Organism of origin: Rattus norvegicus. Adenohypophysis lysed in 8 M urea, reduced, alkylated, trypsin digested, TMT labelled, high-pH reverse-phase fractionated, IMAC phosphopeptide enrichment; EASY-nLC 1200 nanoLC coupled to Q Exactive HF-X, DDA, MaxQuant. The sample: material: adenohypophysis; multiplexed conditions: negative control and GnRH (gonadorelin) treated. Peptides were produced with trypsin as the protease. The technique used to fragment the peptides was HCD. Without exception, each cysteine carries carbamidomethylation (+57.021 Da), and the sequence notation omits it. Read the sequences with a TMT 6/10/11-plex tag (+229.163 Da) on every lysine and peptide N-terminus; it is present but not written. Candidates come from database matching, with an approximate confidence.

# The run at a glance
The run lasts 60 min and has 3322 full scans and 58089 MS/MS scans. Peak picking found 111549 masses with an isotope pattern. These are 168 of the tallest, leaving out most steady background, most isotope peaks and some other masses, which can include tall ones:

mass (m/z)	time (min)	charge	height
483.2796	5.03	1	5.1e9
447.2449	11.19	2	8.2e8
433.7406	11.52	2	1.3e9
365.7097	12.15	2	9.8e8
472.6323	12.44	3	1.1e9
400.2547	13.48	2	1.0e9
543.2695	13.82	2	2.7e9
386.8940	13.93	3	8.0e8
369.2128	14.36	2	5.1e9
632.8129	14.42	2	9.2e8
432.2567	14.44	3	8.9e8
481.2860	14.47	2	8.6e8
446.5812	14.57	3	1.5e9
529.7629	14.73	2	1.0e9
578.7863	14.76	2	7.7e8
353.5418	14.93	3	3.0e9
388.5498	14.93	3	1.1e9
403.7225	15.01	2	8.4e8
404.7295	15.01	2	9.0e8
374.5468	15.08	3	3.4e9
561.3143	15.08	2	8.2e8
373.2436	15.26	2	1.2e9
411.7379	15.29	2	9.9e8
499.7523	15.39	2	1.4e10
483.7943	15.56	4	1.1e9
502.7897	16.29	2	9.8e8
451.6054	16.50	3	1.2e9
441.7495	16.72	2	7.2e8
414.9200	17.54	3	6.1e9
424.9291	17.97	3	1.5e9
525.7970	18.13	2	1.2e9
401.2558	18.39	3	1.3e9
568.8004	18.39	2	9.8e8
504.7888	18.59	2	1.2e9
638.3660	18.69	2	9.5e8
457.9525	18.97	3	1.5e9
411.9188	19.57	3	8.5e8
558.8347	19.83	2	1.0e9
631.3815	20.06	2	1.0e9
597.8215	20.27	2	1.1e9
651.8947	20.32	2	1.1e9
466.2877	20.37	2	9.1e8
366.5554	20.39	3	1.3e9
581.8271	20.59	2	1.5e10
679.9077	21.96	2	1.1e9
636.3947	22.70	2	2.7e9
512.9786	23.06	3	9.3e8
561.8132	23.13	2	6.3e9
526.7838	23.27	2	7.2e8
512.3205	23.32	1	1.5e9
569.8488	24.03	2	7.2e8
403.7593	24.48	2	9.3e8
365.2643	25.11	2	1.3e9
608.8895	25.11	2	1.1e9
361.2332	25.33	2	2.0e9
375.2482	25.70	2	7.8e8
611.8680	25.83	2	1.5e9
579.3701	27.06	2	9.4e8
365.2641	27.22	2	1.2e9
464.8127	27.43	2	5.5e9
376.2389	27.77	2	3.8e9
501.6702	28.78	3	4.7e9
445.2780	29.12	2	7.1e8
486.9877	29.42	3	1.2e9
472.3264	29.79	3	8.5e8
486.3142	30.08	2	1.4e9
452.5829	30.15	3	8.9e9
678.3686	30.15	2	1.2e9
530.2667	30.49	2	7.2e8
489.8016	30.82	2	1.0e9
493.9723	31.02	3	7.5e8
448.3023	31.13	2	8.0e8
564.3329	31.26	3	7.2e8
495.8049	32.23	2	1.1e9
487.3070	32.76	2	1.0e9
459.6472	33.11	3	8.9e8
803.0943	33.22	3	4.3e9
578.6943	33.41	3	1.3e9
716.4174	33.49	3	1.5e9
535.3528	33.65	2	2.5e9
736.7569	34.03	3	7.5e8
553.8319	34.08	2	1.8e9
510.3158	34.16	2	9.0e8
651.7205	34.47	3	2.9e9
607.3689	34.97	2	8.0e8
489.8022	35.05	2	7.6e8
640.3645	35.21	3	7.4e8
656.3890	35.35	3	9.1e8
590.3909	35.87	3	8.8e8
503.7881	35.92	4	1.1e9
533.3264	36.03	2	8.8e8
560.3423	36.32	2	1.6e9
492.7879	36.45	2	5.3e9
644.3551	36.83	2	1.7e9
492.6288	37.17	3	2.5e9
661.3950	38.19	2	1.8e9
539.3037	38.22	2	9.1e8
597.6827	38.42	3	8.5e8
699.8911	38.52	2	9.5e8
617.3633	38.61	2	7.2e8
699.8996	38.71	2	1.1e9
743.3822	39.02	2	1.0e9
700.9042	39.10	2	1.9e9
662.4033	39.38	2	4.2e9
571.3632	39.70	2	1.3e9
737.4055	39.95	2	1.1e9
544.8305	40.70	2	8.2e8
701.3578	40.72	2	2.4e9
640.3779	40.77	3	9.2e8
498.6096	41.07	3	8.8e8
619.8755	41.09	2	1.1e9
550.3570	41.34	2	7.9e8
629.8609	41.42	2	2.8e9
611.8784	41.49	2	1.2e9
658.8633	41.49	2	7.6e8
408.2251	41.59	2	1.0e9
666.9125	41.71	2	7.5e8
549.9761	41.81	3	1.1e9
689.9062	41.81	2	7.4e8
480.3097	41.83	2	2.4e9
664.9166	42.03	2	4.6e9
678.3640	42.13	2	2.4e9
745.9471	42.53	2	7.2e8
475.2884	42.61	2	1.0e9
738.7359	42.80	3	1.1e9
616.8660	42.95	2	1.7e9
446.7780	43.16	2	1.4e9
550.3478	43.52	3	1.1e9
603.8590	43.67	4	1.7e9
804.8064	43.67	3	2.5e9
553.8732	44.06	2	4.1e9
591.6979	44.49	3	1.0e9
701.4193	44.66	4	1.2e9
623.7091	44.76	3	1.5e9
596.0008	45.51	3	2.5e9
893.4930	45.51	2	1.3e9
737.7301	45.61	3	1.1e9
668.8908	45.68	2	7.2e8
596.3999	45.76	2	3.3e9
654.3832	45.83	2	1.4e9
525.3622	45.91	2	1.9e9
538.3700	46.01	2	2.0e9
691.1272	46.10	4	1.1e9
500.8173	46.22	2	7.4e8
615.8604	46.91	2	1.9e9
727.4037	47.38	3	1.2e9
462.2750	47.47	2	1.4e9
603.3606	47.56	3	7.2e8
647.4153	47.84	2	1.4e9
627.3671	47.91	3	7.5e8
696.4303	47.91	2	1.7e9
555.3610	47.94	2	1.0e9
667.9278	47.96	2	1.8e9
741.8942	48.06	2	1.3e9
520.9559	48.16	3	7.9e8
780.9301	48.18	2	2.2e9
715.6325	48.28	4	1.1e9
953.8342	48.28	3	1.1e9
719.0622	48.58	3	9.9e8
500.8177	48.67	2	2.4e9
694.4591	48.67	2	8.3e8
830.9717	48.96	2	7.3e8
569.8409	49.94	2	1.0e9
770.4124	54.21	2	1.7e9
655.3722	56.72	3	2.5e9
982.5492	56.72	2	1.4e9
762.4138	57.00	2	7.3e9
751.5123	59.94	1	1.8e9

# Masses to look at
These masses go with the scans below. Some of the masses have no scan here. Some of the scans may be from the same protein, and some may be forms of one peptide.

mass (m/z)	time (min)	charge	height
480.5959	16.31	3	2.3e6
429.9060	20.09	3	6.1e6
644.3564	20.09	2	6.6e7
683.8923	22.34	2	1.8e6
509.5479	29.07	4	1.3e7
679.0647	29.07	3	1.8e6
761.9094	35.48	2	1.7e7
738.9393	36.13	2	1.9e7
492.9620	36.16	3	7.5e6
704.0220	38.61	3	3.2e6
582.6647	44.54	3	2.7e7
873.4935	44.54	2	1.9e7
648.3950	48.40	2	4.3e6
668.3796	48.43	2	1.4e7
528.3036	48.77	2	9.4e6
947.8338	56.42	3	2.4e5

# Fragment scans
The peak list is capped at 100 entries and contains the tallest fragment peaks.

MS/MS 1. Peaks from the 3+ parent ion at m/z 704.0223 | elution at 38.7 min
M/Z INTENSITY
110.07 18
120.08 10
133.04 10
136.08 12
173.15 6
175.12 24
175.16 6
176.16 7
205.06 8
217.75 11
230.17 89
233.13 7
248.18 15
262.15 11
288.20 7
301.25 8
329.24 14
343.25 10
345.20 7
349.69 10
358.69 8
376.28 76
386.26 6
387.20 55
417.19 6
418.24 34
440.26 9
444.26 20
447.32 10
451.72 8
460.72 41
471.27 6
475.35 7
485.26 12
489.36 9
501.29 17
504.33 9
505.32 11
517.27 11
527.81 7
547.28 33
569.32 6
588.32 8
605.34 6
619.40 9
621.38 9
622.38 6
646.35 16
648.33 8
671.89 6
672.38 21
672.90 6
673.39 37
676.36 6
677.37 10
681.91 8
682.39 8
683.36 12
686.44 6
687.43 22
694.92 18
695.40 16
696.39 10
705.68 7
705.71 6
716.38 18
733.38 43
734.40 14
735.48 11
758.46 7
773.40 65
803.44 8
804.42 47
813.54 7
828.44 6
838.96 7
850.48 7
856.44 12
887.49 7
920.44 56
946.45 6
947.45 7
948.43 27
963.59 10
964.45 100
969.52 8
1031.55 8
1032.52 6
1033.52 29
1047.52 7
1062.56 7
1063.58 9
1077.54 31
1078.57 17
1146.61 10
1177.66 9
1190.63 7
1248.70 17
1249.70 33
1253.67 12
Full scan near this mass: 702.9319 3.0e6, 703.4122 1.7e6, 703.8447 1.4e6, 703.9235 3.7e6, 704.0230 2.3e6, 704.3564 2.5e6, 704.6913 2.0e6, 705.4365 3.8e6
Top candidate: GVDSQGM(+15.99)LLCASVEGVSR - near certain, 98%
Source protein: Tyrosine--tRNA ligase, cytoplasmic (Yars1, Q4KM49)
Explained peaks: 133.04 is C(cam) immonium; 175.12 is y1; 230.17 is whole tag; 262.15 is y2; 386.26 is b2; 387.20 is LLC internal; 418.24 is y4; 501.29 is b3; 547.28 is y5; 588.32 is b4; 646.35 is y6; 716.38 is b5; 733.38 is y7; 773.40 is b6; 804.42 is y8; 856.44 is b7-CH4SO; 920.44 is b7; 946.45 is y9-H2O; 947.45 is y9-H2O 13C; 964.45 is y9; 969.52 is b8-CH4SO; 1033.52 is b8; 1077.54 is y10; 1146.61 is b9; 1190.63 is y11

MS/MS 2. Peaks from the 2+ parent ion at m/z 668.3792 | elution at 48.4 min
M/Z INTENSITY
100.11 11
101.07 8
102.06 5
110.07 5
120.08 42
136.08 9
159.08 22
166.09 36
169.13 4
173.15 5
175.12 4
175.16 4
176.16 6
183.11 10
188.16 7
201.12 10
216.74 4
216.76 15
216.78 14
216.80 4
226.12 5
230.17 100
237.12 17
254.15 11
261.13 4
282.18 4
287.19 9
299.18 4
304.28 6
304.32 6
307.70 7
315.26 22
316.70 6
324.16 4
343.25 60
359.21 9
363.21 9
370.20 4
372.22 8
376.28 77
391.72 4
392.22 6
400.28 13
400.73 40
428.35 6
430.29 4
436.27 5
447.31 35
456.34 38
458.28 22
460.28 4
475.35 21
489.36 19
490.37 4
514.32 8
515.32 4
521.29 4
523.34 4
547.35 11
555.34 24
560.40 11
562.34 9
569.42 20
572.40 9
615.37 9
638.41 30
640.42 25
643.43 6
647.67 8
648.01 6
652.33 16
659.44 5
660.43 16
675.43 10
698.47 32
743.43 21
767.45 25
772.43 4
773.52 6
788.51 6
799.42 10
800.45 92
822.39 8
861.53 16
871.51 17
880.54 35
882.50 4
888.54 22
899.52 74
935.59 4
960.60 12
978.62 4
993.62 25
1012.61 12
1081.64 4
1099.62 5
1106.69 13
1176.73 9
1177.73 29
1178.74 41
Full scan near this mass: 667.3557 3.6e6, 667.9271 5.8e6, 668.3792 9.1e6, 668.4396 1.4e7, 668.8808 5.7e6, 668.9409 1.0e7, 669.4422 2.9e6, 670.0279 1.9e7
Top candidate: LGNTQGVISAF - near certain, 99%
Source protein: ATP synthase peripheral stalk subunit OSCP, mitochondrial (Atp5po, Q06647)
Explained peaks: 101.07 is Q immonium; 120.08 is F immonium; 166.09 is y1; 230.17 is whole tag; 237.12 is y2; 315.26 is a1; 324.16 is y3; 343.25 is b1; 400.28 is b2; 514.32 is b3; 615.37 is b4; 743.43 is b5; 800.45 is b6; 882.50 is b7-NH3; 899.52 is b7; 1012.61 is b8

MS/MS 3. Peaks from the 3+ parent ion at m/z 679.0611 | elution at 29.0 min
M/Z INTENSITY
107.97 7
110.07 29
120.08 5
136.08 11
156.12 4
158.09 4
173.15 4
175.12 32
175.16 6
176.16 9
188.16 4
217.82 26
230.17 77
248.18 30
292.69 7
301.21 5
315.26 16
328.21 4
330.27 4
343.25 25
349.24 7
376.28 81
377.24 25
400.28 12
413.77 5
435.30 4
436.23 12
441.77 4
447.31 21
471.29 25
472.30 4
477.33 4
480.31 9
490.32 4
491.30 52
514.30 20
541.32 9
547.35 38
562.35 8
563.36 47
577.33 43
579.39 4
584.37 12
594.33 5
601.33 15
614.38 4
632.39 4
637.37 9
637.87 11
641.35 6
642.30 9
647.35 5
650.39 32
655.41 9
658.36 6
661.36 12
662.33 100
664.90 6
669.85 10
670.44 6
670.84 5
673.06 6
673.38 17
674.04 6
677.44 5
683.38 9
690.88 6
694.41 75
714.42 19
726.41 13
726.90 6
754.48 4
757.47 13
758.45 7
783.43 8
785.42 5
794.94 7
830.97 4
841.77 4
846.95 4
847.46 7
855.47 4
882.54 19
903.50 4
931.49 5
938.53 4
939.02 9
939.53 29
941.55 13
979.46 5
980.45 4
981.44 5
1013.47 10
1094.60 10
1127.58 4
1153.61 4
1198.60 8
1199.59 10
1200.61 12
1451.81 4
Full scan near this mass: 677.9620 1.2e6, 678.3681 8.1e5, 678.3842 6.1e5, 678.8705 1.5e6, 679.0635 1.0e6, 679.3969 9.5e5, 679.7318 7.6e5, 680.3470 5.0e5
Top candidate: ILVDRDPDGAVAHAK - near certain, 99%
Source protein: DNA polymerase delta catalytic subunit (Pold1, O54747)
Explained peaks: 110.07 is H immonium; 230.17 is whole tag; 292.69 is y3^2+; 315.26 is a1; 328.21 is y4^2+; 343.25 is b1; 376.28 is y1; 413.77 is b5^2+; 441.77 is y7^2+; 447.31 is y2; 471.29 is b6^2+; 577.33 is b8^2+; 584.37 is y3; 641.35 is b10^2+; 655.41 is y4; 670.44 is b4; 673.06 is prec-H2O^3+; 673.38 is prec-NH3^3+; 683.38 is y11^2+; 690.88 is b11^2+; 726.41 is b12^2+; 754.48 is y5; 794.94 is b13^2+; 846.95 is y14^2+; 882.54 is y7; 941.55 is b6; 1094.60 is y9; 1451.81 is b12

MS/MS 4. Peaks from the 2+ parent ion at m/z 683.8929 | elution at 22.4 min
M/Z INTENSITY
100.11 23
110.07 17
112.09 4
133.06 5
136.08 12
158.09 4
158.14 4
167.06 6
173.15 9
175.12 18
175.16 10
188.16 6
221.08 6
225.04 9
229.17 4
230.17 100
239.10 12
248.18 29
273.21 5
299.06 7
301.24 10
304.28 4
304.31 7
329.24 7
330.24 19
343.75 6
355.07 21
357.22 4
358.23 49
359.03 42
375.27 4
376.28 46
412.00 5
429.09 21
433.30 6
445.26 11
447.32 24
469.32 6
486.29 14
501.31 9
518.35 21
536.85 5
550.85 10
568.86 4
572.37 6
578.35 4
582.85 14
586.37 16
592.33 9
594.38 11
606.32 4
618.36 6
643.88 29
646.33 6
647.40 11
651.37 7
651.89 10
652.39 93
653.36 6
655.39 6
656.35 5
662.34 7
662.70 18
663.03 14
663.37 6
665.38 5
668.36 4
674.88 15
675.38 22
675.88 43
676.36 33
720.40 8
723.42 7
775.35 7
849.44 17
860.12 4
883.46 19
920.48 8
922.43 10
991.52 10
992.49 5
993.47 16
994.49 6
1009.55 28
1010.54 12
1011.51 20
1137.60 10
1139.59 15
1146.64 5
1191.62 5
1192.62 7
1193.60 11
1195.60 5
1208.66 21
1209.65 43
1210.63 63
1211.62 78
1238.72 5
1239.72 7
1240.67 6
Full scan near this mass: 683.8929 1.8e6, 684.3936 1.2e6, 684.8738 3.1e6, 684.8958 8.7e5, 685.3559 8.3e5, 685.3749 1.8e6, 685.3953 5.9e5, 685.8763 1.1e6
Top candidate: QSFQEAAK - near certain, 99%
Source protein: GTP-binding protein Rit2 (Rit2, Q5BJQ5)
Explained peaks: 230.17 is whole tag; 330.24 is a1; 358.23 is b1; 376.28 is y1; 445.26 is b2; 447.32 is y2; 518.35 is y3; 592.33 is b3; 647.40 is y4; 674.88 is prec-H2O^2+; 675.38 is prec-NH3^2+; 720.40 is b4; 849.44 is b5; 920.48 is b6; 991.52 is b7; 1009.55 is y7
Likely co-fragmented peptide: QQCEFAK (2+), giving 486.29 is b2; 594.38 is y3; 646.33 is b3; 883.46 is y5; 993.47 is b6

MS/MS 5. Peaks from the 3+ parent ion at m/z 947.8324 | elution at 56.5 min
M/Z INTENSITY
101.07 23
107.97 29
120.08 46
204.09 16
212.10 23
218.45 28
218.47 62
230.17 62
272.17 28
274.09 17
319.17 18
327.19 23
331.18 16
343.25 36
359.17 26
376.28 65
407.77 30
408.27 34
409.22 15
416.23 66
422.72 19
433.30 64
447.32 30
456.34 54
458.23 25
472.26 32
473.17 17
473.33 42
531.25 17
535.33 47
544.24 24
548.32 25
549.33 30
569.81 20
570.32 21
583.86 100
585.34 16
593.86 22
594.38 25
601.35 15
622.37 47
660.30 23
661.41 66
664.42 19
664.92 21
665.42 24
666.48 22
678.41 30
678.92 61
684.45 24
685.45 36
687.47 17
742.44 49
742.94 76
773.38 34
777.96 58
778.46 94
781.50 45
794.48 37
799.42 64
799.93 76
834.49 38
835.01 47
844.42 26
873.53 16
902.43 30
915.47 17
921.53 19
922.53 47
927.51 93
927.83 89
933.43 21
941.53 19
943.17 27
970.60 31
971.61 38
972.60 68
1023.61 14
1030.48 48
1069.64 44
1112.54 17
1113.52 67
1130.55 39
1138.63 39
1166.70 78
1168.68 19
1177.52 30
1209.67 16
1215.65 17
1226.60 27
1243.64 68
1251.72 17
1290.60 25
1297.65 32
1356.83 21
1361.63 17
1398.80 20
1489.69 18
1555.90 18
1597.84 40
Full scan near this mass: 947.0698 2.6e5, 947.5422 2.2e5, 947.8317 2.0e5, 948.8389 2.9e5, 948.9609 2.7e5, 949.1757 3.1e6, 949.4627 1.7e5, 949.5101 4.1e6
Top candidate: EEIQDASQLPPSFDLFEAFAK isolated at M+1 - near certain, 99%
Source protein: Histone-lysine N-methyltransferase SMYD3 (Smyd3, Q4V8B9)
Explained peaks: 101.07 is Q immonium; 120.08 is F immonium; 230.17 is whole tag; 376.28 is y1; 447.32 is y2; 594.38 is y3; 601.35 is b3; 665.42 is y4; 799.42 is y12^2+; 799.93 is y12^2+ 13C; 844.42 is b5; 915.47 is b6; 941.53 is y6; 1112.54 is b8-H2O; 1113.52 is b8-NH3; 1130.55 is b8; 1215.65 is a9; 1226.60 is b9-NH3; 1243.64 is b9; 1597.84 is y12

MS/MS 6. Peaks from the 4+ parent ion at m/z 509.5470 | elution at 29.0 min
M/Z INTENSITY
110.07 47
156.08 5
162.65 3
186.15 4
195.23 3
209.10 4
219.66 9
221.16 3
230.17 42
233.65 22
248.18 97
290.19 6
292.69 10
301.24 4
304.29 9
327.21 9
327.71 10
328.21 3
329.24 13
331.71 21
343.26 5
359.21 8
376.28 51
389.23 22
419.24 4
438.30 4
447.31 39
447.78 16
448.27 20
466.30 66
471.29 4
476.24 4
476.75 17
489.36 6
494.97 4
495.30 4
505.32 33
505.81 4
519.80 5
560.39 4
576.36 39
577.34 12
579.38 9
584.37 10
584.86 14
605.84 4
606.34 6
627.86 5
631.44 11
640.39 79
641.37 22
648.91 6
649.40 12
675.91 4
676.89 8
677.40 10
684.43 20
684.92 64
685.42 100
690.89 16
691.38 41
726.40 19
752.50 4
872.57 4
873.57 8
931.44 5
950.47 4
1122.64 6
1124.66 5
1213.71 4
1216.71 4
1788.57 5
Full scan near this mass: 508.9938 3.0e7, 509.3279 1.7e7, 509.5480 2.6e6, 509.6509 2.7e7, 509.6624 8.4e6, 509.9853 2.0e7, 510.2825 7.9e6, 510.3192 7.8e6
The same neutral mass as scan 3, in a different charge state and at about the same time. Shared peaks include that scan's b6^2+, b11^2+, b12^2+, y1, y2, y3, y3^2+ and y4^2+.
Top candidate: ILVDRDPDGAVAHAK - near certain, 98%
Source protein: DNA polymerase delta catalytic subunit (Pold1, O54747)
Explained peaks: 110.07 is H immonium; 230.17 is whole tag; 292.69 is y3^2+; 328.21 is y4^2+; 343.26 is b1; 376.28 is y1; 447.31 is y2; 471.29 is b6^2+; 584.37 is y3; 605.84 is b9^2+; 606.34 is b9^2+ 13C; 690.89 is b11^2+; 726.40 is b12^2+

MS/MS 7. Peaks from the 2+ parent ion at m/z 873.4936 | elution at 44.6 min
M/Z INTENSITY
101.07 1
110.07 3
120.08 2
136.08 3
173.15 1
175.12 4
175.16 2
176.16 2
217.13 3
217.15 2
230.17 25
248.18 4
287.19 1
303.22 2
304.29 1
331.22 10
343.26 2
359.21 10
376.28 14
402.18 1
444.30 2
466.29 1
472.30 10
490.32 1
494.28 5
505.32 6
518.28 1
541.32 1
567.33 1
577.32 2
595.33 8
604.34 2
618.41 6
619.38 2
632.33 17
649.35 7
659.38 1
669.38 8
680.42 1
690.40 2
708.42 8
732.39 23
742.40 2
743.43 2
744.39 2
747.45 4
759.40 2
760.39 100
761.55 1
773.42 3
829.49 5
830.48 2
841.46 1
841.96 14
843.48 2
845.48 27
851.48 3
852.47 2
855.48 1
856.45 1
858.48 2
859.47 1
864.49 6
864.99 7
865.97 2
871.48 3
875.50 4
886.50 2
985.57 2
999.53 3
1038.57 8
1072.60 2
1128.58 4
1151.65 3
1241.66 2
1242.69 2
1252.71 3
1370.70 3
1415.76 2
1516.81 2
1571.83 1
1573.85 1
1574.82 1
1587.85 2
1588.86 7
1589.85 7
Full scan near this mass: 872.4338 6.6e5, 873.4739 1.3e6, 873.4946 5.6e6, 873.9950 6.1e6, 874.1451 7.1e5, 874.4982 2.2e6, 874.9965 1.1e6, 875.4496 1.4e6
Top candidate: TYTIYQELEK - near certain, 99%
Source protein: Tyrosine--tRNA ligase, cytoplasmic (Yars1, Q4KM49)
Explained peaks: 101.07 is Q immonium; 136.08 is Y immonium; 230.17 is whole tag; 303.22 is a1; 331.22 is b1; 376.28 is y1; 466.29 is a2; 494.28 is b2; 505.32 is y2; 567.33 is a3; 577.32 is b3-H2O; 595.33 is b3; 618.41 is y3; 680.42 is a4; 690.40 is b4-H2O; 708.42 is b4; 747.45 is y4; 843.48 is a5; 858.48 is y5-NH3; 864.49 is prec-H2O^2+; 864.99 is prec-NH3^2+; 871.48 is b5; 875.50 is y5; 999.53 is b6; 1038.57 is y6; 1128.58 is b7; 1151.65 is y7; 1241.66 is b8; 1252.71 is y8; 1370.70 is b9; 1415.76 is y9

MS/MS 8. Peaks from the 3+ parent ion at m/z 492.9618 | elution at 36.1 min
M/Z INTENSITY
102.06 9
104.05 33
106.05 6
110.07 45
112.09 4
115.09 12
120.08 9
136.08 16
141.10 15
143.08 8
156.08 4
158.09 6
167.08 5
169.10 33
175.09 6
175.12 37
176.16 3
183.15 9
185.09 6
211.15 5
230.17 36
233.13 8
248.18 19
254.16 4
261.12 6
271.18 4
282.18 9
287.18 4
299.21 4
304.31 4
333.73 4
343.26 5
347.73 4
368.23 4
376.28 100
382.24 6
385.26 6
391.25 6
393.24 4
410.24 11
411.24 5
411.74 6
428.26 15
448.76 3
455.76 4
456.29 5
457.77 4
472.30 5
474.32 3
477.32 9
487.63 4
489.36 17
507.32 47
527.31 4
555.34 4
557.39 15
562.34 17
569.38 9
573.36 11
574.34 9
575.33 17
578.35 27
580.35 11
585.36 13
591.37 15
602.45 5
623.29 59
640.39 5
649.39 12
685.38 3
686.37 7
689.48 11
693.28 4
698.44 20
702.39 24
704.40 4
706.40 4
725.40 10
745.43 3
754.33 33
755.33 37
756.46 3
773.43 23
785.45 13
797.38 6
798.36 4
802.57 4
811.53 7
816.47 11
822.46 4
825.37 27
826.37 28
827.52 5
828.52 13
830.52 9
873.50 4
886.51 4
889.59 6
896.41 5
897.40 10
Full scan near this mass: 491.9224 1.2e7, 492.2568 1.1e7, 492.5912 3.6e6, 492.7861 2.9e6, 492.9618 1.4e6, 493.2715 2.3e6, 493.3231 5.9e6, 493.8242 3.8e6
Top candidate: ELTEALNTK - near certain, 98%
Source protein: Frataxin, mitochondrial (Fxn, D3ZYW7)
Explained peaks: 102.06 is E immonium; 230.17 is whole tag; 287.18 is y3-H2O^2+; 376.28 is y1; 472.30 is b2; 477.32 is y2; 555.34 is b3-H2O; 573.36 is b3; 574.34 is y3-NH3; 591.37 is y3; 702.39 is b4; 745.43 is a5; 773.43 is b5; 886.51 is b6
Likely co-fragmented peptide: YDDMAAAMK (3+), giving 507.32 is y2; 578.35 is y3; 623.29 is b3; 649.39 is y4; 754.33 is b4; 825.37 is b5; 896.41 is b6

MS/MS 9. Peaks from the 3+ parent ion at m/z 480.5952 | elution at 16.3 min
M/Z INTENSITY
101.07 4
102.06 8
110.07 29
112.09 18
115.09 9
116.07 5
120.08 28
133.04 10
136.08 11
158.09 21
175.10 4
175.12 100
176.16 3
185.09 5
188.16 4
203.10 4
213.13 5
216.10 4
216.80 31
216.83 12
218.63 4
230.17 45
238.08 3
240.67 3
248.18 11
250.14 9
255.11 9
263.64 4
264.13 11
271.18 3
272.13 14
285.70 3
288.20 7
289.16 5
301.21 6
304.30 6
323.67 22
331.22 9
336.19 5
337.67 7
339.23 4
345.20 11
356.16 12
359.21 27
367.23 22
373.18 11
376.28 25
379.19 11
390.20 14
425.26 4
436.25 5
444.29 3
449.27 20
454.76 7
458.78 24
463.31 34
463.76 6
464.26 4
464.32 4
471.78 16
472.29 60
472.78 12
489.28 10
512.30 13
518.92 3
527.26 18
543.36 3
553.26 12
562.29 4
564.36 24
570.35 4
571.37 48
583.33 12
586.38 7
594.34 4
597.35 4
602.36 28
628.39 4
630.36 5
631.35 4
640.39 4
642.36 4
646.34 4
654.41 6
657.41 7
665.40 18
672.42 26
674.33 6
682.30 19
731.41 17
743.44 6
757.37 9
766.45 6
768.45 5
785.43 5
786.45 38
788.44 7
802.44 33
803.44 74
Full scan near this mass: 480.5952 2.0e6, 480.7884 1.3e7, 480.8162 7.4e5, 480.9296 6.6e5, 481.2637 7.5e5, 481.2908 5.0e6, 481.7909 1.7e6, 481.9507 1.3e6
Top candidate: HCFTTTSK - near certain, 99%
Source protein: Arginine-glutamic acid dipeptide repeats protein (Rere, Q62901)
Explained peaks: 110.07 is H immonium; 120.08 is F immonium; 133.04 is C(cam) immonium; 230.17 is whole tag; 264.13 is b2^2+; 337.67 is b3^2+; 339.23 is a1; 367.23 is b1; 376.28 is y1; 379.19 is b4-H2O^2+; 463.31 is y2; 527.26 is b2; 564.36 is y3; 646.34 is a3; 665.40 is y4; 674.33 is b3; 757.37 is b4-H2O; 766.45 is y5

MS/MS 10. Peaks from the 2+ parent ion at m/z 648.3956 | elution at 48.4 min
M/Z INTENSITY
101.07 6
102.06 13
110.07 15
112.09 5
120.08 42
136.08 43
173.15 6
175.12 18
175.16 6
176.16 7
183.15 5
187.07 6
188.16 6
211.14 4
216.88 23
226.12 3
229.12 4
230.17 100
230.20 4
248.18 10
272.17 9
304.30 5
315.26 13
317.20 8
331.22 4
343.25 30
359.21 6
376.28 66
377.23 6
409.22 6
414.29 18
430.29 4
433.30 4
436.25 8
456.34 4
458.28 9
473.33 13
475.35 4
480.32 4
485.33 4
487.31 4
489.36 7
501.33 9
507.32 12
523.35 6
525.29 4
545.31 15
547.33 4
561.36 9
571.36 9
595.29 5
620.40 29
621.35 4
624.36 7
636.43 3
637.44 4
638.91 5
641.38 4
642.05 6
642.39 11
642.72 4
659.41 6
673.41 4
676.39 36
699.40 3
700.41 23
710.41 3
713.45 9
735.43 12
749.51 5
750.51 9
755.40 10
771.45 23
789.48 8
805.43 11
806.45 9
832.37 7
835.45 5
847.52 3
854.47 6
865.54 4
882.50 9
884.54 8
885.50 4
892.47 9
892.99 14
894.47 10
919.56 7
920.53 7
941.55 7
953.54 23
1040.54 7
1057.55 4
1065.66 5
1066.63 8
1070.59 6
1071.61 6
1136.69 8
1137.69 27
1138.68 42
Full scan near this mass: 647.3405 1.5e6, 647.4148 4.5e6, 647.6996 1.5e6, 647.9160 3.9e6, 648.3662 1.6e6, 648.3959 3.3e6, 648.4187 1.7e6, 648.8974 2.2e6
Top candidate: LAFDIMK - near certain, 99%
Source protein: Histone-lysine N-methyltransferase SMYD3 (Smyd3, Q4V8B9)
Explained peaks: 120.08 is F immonium; 230.17 is whole tag; 315.26 is a1; 343.25 is b1; 359.21 is y4-H2O^2+; 376.28 is y1; 414.29 is b2; 507.32 is y2; 561.36 is b3; 620.40 is y3; 676.39 is b4; 735.43 is y4; 789.48 is b5; 882.50 is y5; 953.54 is y6

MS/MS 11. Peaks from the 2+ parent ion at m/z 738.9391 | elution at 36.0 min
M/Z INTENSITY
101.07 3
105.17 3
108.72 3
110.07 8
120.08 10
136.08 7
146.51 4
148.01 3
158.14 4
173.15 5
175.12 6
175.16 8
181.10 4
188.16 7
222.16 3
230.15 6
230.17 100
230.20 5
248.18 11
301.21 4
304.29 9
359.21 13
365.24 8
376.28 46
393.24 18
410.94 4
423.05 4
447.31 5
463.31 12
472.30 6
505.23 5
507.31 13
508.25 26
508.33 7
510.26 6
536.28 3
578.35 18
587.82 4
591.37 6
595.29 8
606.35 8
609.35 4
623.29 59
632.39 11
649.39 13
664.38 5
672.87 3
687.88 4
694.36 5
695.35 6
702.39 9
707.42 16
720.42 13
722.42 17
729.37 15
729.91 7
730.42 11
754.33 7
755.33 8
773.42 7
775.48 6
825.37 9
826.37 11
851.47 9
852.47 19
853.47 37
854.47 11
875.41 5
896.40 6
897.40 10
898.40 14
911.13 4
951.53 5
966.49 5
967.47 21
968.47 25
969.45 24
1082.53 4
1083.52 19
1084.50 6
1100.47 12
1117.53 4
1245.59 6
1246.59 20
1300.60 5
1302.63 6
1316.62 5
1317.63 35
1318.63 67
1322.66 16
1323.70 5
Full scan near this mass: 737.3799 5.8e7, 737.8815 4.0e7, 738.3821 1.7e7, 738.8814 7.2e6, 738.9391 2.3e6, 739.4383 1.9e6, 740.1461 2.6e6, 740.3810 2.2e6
The same neutral mass as scan 8, in a different charge state and at about the same time. Shared peaks include scan 8's b2, b4, b5, y1 and y3.
Top candidate: ELTEALNTK - very likely, 90%
Source protein: Frataxin, mitochondrial (Fxn, D3ZYW7)
Explained peaks: 230.17 is whole tag; 359.21 is b1; 376.28 is y1; 472.30 is b2; 591.37 is y3; 702.39 is b4; 730.42 is prec-NH3^2+; 773.42 is b5; 775.48 is y5
Likely co-fragmented peptide: YDDMAAAMK (2+), giving 507.31 is y2; 578.35 is y3; 623.29 is b3; 649.39 is y4; 720.42 is y5; 754.33 is b4; 825.37 is b5; 851.47 is y6; 896.40 is b6; 966.49 is y7

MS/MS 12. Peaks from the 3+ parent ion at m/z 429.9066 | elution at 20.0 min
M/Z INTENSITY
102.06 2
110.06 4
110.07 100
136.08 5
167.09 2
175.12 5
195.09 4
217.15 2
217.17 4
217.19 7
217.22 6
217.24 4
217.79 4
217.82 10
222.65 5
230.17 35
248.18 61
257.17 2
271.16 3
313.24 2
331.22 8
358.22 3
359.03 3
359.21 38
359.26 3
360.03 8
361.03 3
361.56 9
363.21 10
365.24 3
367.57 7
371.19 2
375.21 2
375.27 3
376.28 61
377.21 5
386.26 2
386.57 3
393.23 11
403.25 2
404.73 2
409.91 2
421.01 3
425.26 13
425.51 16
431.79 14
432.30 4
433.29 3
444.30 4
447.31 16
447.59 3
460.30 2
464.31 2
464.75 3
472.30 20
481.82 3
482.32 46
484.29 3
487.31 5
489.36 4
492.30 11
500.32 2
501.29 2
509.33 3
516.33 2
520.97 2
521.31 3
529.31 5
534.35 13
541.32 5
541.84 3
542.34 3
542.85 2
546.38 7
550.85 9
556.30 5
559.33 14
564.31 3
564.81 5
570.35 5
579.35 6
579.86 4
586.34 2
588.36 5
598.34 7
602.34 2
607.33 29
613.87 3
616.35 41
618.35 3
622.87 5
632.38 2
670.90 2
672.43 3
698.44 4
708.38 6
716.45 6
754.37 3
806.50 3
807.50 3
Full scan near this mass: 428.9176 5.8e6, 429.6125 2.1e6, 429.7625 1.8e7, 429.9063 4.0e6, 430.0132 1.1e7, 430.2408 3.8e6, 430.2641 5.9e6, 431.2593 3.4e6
Top candidate: YVDM(+15.99)SAK - near certain, 99%
Source protein: ATP synthase peripheral stalk subunit OSCP, mitochondrial (Atp5po, Q06647)
Explained peaks: 136.08 is Y immonium; 230.17 is whole tag; 365.24 is a1; 376.28 is y1; 393.23 is b1; 447.31 is y2; 464.31 is a2; 492.30 is b2; 516.33 is y3-H2O; 534.35 is y3; 607.33 is b3; 754.37 is b4

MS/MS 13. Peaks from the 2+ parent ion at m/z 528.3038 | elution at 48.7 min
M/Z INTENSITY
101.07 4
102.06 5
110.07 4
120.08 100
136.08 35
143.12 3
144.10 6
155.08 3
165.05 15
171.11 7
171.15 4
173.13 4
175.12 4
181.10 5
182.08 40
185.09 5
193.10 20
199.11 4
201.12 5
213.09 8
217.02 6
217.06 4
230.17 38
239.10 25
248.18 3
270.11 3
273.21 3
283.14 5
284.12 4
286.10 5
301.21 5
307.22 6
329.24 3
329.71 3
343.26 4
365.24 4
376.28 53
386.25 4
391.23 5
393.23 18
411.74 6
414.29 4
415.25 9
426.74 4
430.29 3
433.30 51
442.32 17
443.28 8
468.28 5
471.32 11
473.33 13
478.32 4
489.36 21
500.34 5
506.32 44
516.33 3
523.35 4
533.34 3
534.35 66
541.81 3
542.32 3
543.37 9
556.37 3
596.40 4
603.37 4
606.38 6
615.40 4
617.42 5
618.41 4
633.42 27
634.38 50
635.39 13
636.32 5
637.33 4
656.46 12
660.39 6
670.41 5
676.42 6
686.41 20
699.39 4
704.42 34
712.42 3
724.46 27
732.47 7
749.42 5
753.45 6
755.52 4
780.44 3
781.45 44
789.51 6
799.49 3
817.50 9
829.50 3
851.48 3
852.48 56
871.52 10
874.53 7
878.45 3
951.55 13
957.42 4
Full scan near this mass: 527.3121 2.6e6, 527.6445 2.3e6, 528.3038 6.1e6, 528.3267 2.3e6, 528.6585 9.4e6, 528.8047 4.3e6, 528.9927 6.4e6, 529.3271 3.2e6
Top candidate: YLPTLGY - near certain, 98%
Source protein: Tyrosine--tRNA ligase, cytoplasmic (Yars1, Q4KM49)
Explained peaks: 136.08 is Y immonium; 182.08 is y1; 230.17 is whole tag; 239.10 is y2; 365.24 is a1; 393.23 is b1; 478.32 is a2; 506.32 is b2; 603.37 is b3; 686.41 is b4-H2O; 704.42 is b4; 789.51 is a5; 799.49 is b5-H2O; 817.50 is b5; 874.53 is b6

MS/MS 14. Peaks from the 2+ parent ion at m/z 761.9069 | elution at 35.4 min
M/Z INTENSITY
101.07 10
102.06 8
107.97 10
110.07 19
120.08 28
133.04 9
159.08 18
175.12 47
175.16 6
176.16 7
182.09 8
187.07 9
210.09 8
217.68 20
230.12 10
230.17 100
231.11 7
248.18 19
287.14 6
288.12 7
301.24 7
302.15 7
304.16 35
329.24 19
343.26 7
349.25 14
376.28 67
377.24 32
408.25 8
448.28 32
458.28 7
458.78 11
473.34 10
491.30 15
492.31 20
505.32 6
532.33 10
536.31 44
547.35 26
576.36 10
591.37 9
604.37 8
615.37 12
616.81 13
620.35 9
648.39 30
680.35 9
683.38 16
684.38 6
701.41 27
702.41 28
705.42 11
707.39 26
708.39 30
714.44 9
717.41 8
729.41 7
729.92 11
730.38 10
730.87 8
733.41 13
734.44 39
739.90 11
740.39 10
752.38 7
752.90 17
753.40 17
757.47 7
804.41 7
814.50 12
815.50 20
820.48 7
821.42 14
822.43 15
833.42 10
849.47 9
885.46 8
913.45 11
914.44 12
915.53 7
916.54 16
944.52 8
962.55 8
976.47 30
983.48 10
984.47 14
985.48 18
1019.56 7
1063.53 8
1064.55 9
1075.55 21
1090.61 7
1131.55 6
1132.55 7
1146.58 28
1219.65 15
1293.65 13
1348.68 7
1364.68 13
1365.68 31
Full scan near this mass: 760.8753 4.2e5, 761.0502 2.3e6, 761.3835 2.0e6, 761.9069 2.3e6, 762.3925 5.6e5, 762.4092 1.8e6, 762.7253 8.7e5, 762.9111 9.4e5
Top candidate: FAVGTSGLGAEER - near certain, 99%
Source protein: Hexosyltransferase (B3galt6, D3ZQC1)
Explained peaks: 102.06 is E immonium; 120.08 is F immonium; 175.12 is y1; 230.17 is whole tag; 287.14 is y2-NH3; 304.16 is y2; 349.25 is a1; 377.24 is b1; 448.28 is b2; 547.35 is b3; 604.37 is b4; 705.42 is b5; 752.90 is prec-H2O^2+; 753.40 is prec-NH3^2+; 849.47 is b7; 962.55 is b8; 976.47 is y10; 1019.56 is b9; 1075.55 is y11; 1090.61 is b10; 1146.58 is y12; 1219.65 is b11; 1348.68 is b12

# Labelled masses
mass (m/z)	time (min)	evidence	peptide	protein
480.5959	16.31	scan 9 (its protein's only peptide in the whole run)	HCFTTTSK	Rere (rests on one peptide)
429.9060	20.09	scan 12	YVDM(+15.99)SAK	Atp5po
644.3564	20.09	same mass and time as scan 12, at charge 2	YVDM(+15.99)SAK	Atp5po
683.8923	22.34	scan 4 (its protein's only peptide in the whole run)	QSFQEAAK	Rit2 (rests on one peptide)
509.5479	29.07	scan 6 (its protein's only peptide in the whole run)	ILVDRDPDGAVAHAK	Pold1 (rests on one peptide)
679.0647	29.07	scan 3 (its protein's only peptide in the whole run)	ILVDRDPDGAVAHAK	Pold1 (rests on one peptide)
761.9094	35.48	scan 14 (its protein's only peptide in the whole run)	FAVGTSGLGAEER	B3galt6 (rests on one peptide)
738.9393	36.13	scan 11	ELTEALNTK	Fxn
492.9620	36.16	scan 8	ELTEALNTK	Fxn
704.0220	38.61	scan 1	GVDSQGM(+15.99)LLCASVEGVSR	Yars1
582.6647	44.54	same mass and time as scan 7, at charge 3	TYTIYQELEK	Yars1
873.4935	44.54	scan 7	TYTIYQELEK	Yars1
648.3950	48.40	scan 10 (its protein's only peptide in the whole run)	LAFDIMK	Smyd3 (rests on one peptide)
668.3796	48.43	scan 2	LGNTQGVISAF	Atp5po
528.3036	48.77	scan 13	YLPTLGY	Yars1
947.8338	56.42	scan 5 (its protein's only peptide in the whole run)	EEIQDASQLPPSFDLFEAFAK isolated at M+1	Smyd3 (rests on one peptide)

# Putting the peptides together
- Scans 1, 7 and 13: 3 peptides of Tyrosine--tRNA ligase, cytoplasmic (Yars1, Q4KM49). These scans cover residues 198-204, 288-297 and 433-450 of its 528 residues.
- Scans 2 and 12: 2 peptides of ATP synthase peripheral stalk subunit OSCP, mitochondrial (Atp5po, Q06647). These scans cover residues 118-128 and 193-199 of its 213 residues.
- Scans 5 and 10: 2 peptides of Histone-lysine N-methyltransferase SMYD3 (Smyd3, Q4V8B9). These scans cover residues 157-177 and 395-401 of its 428 residues.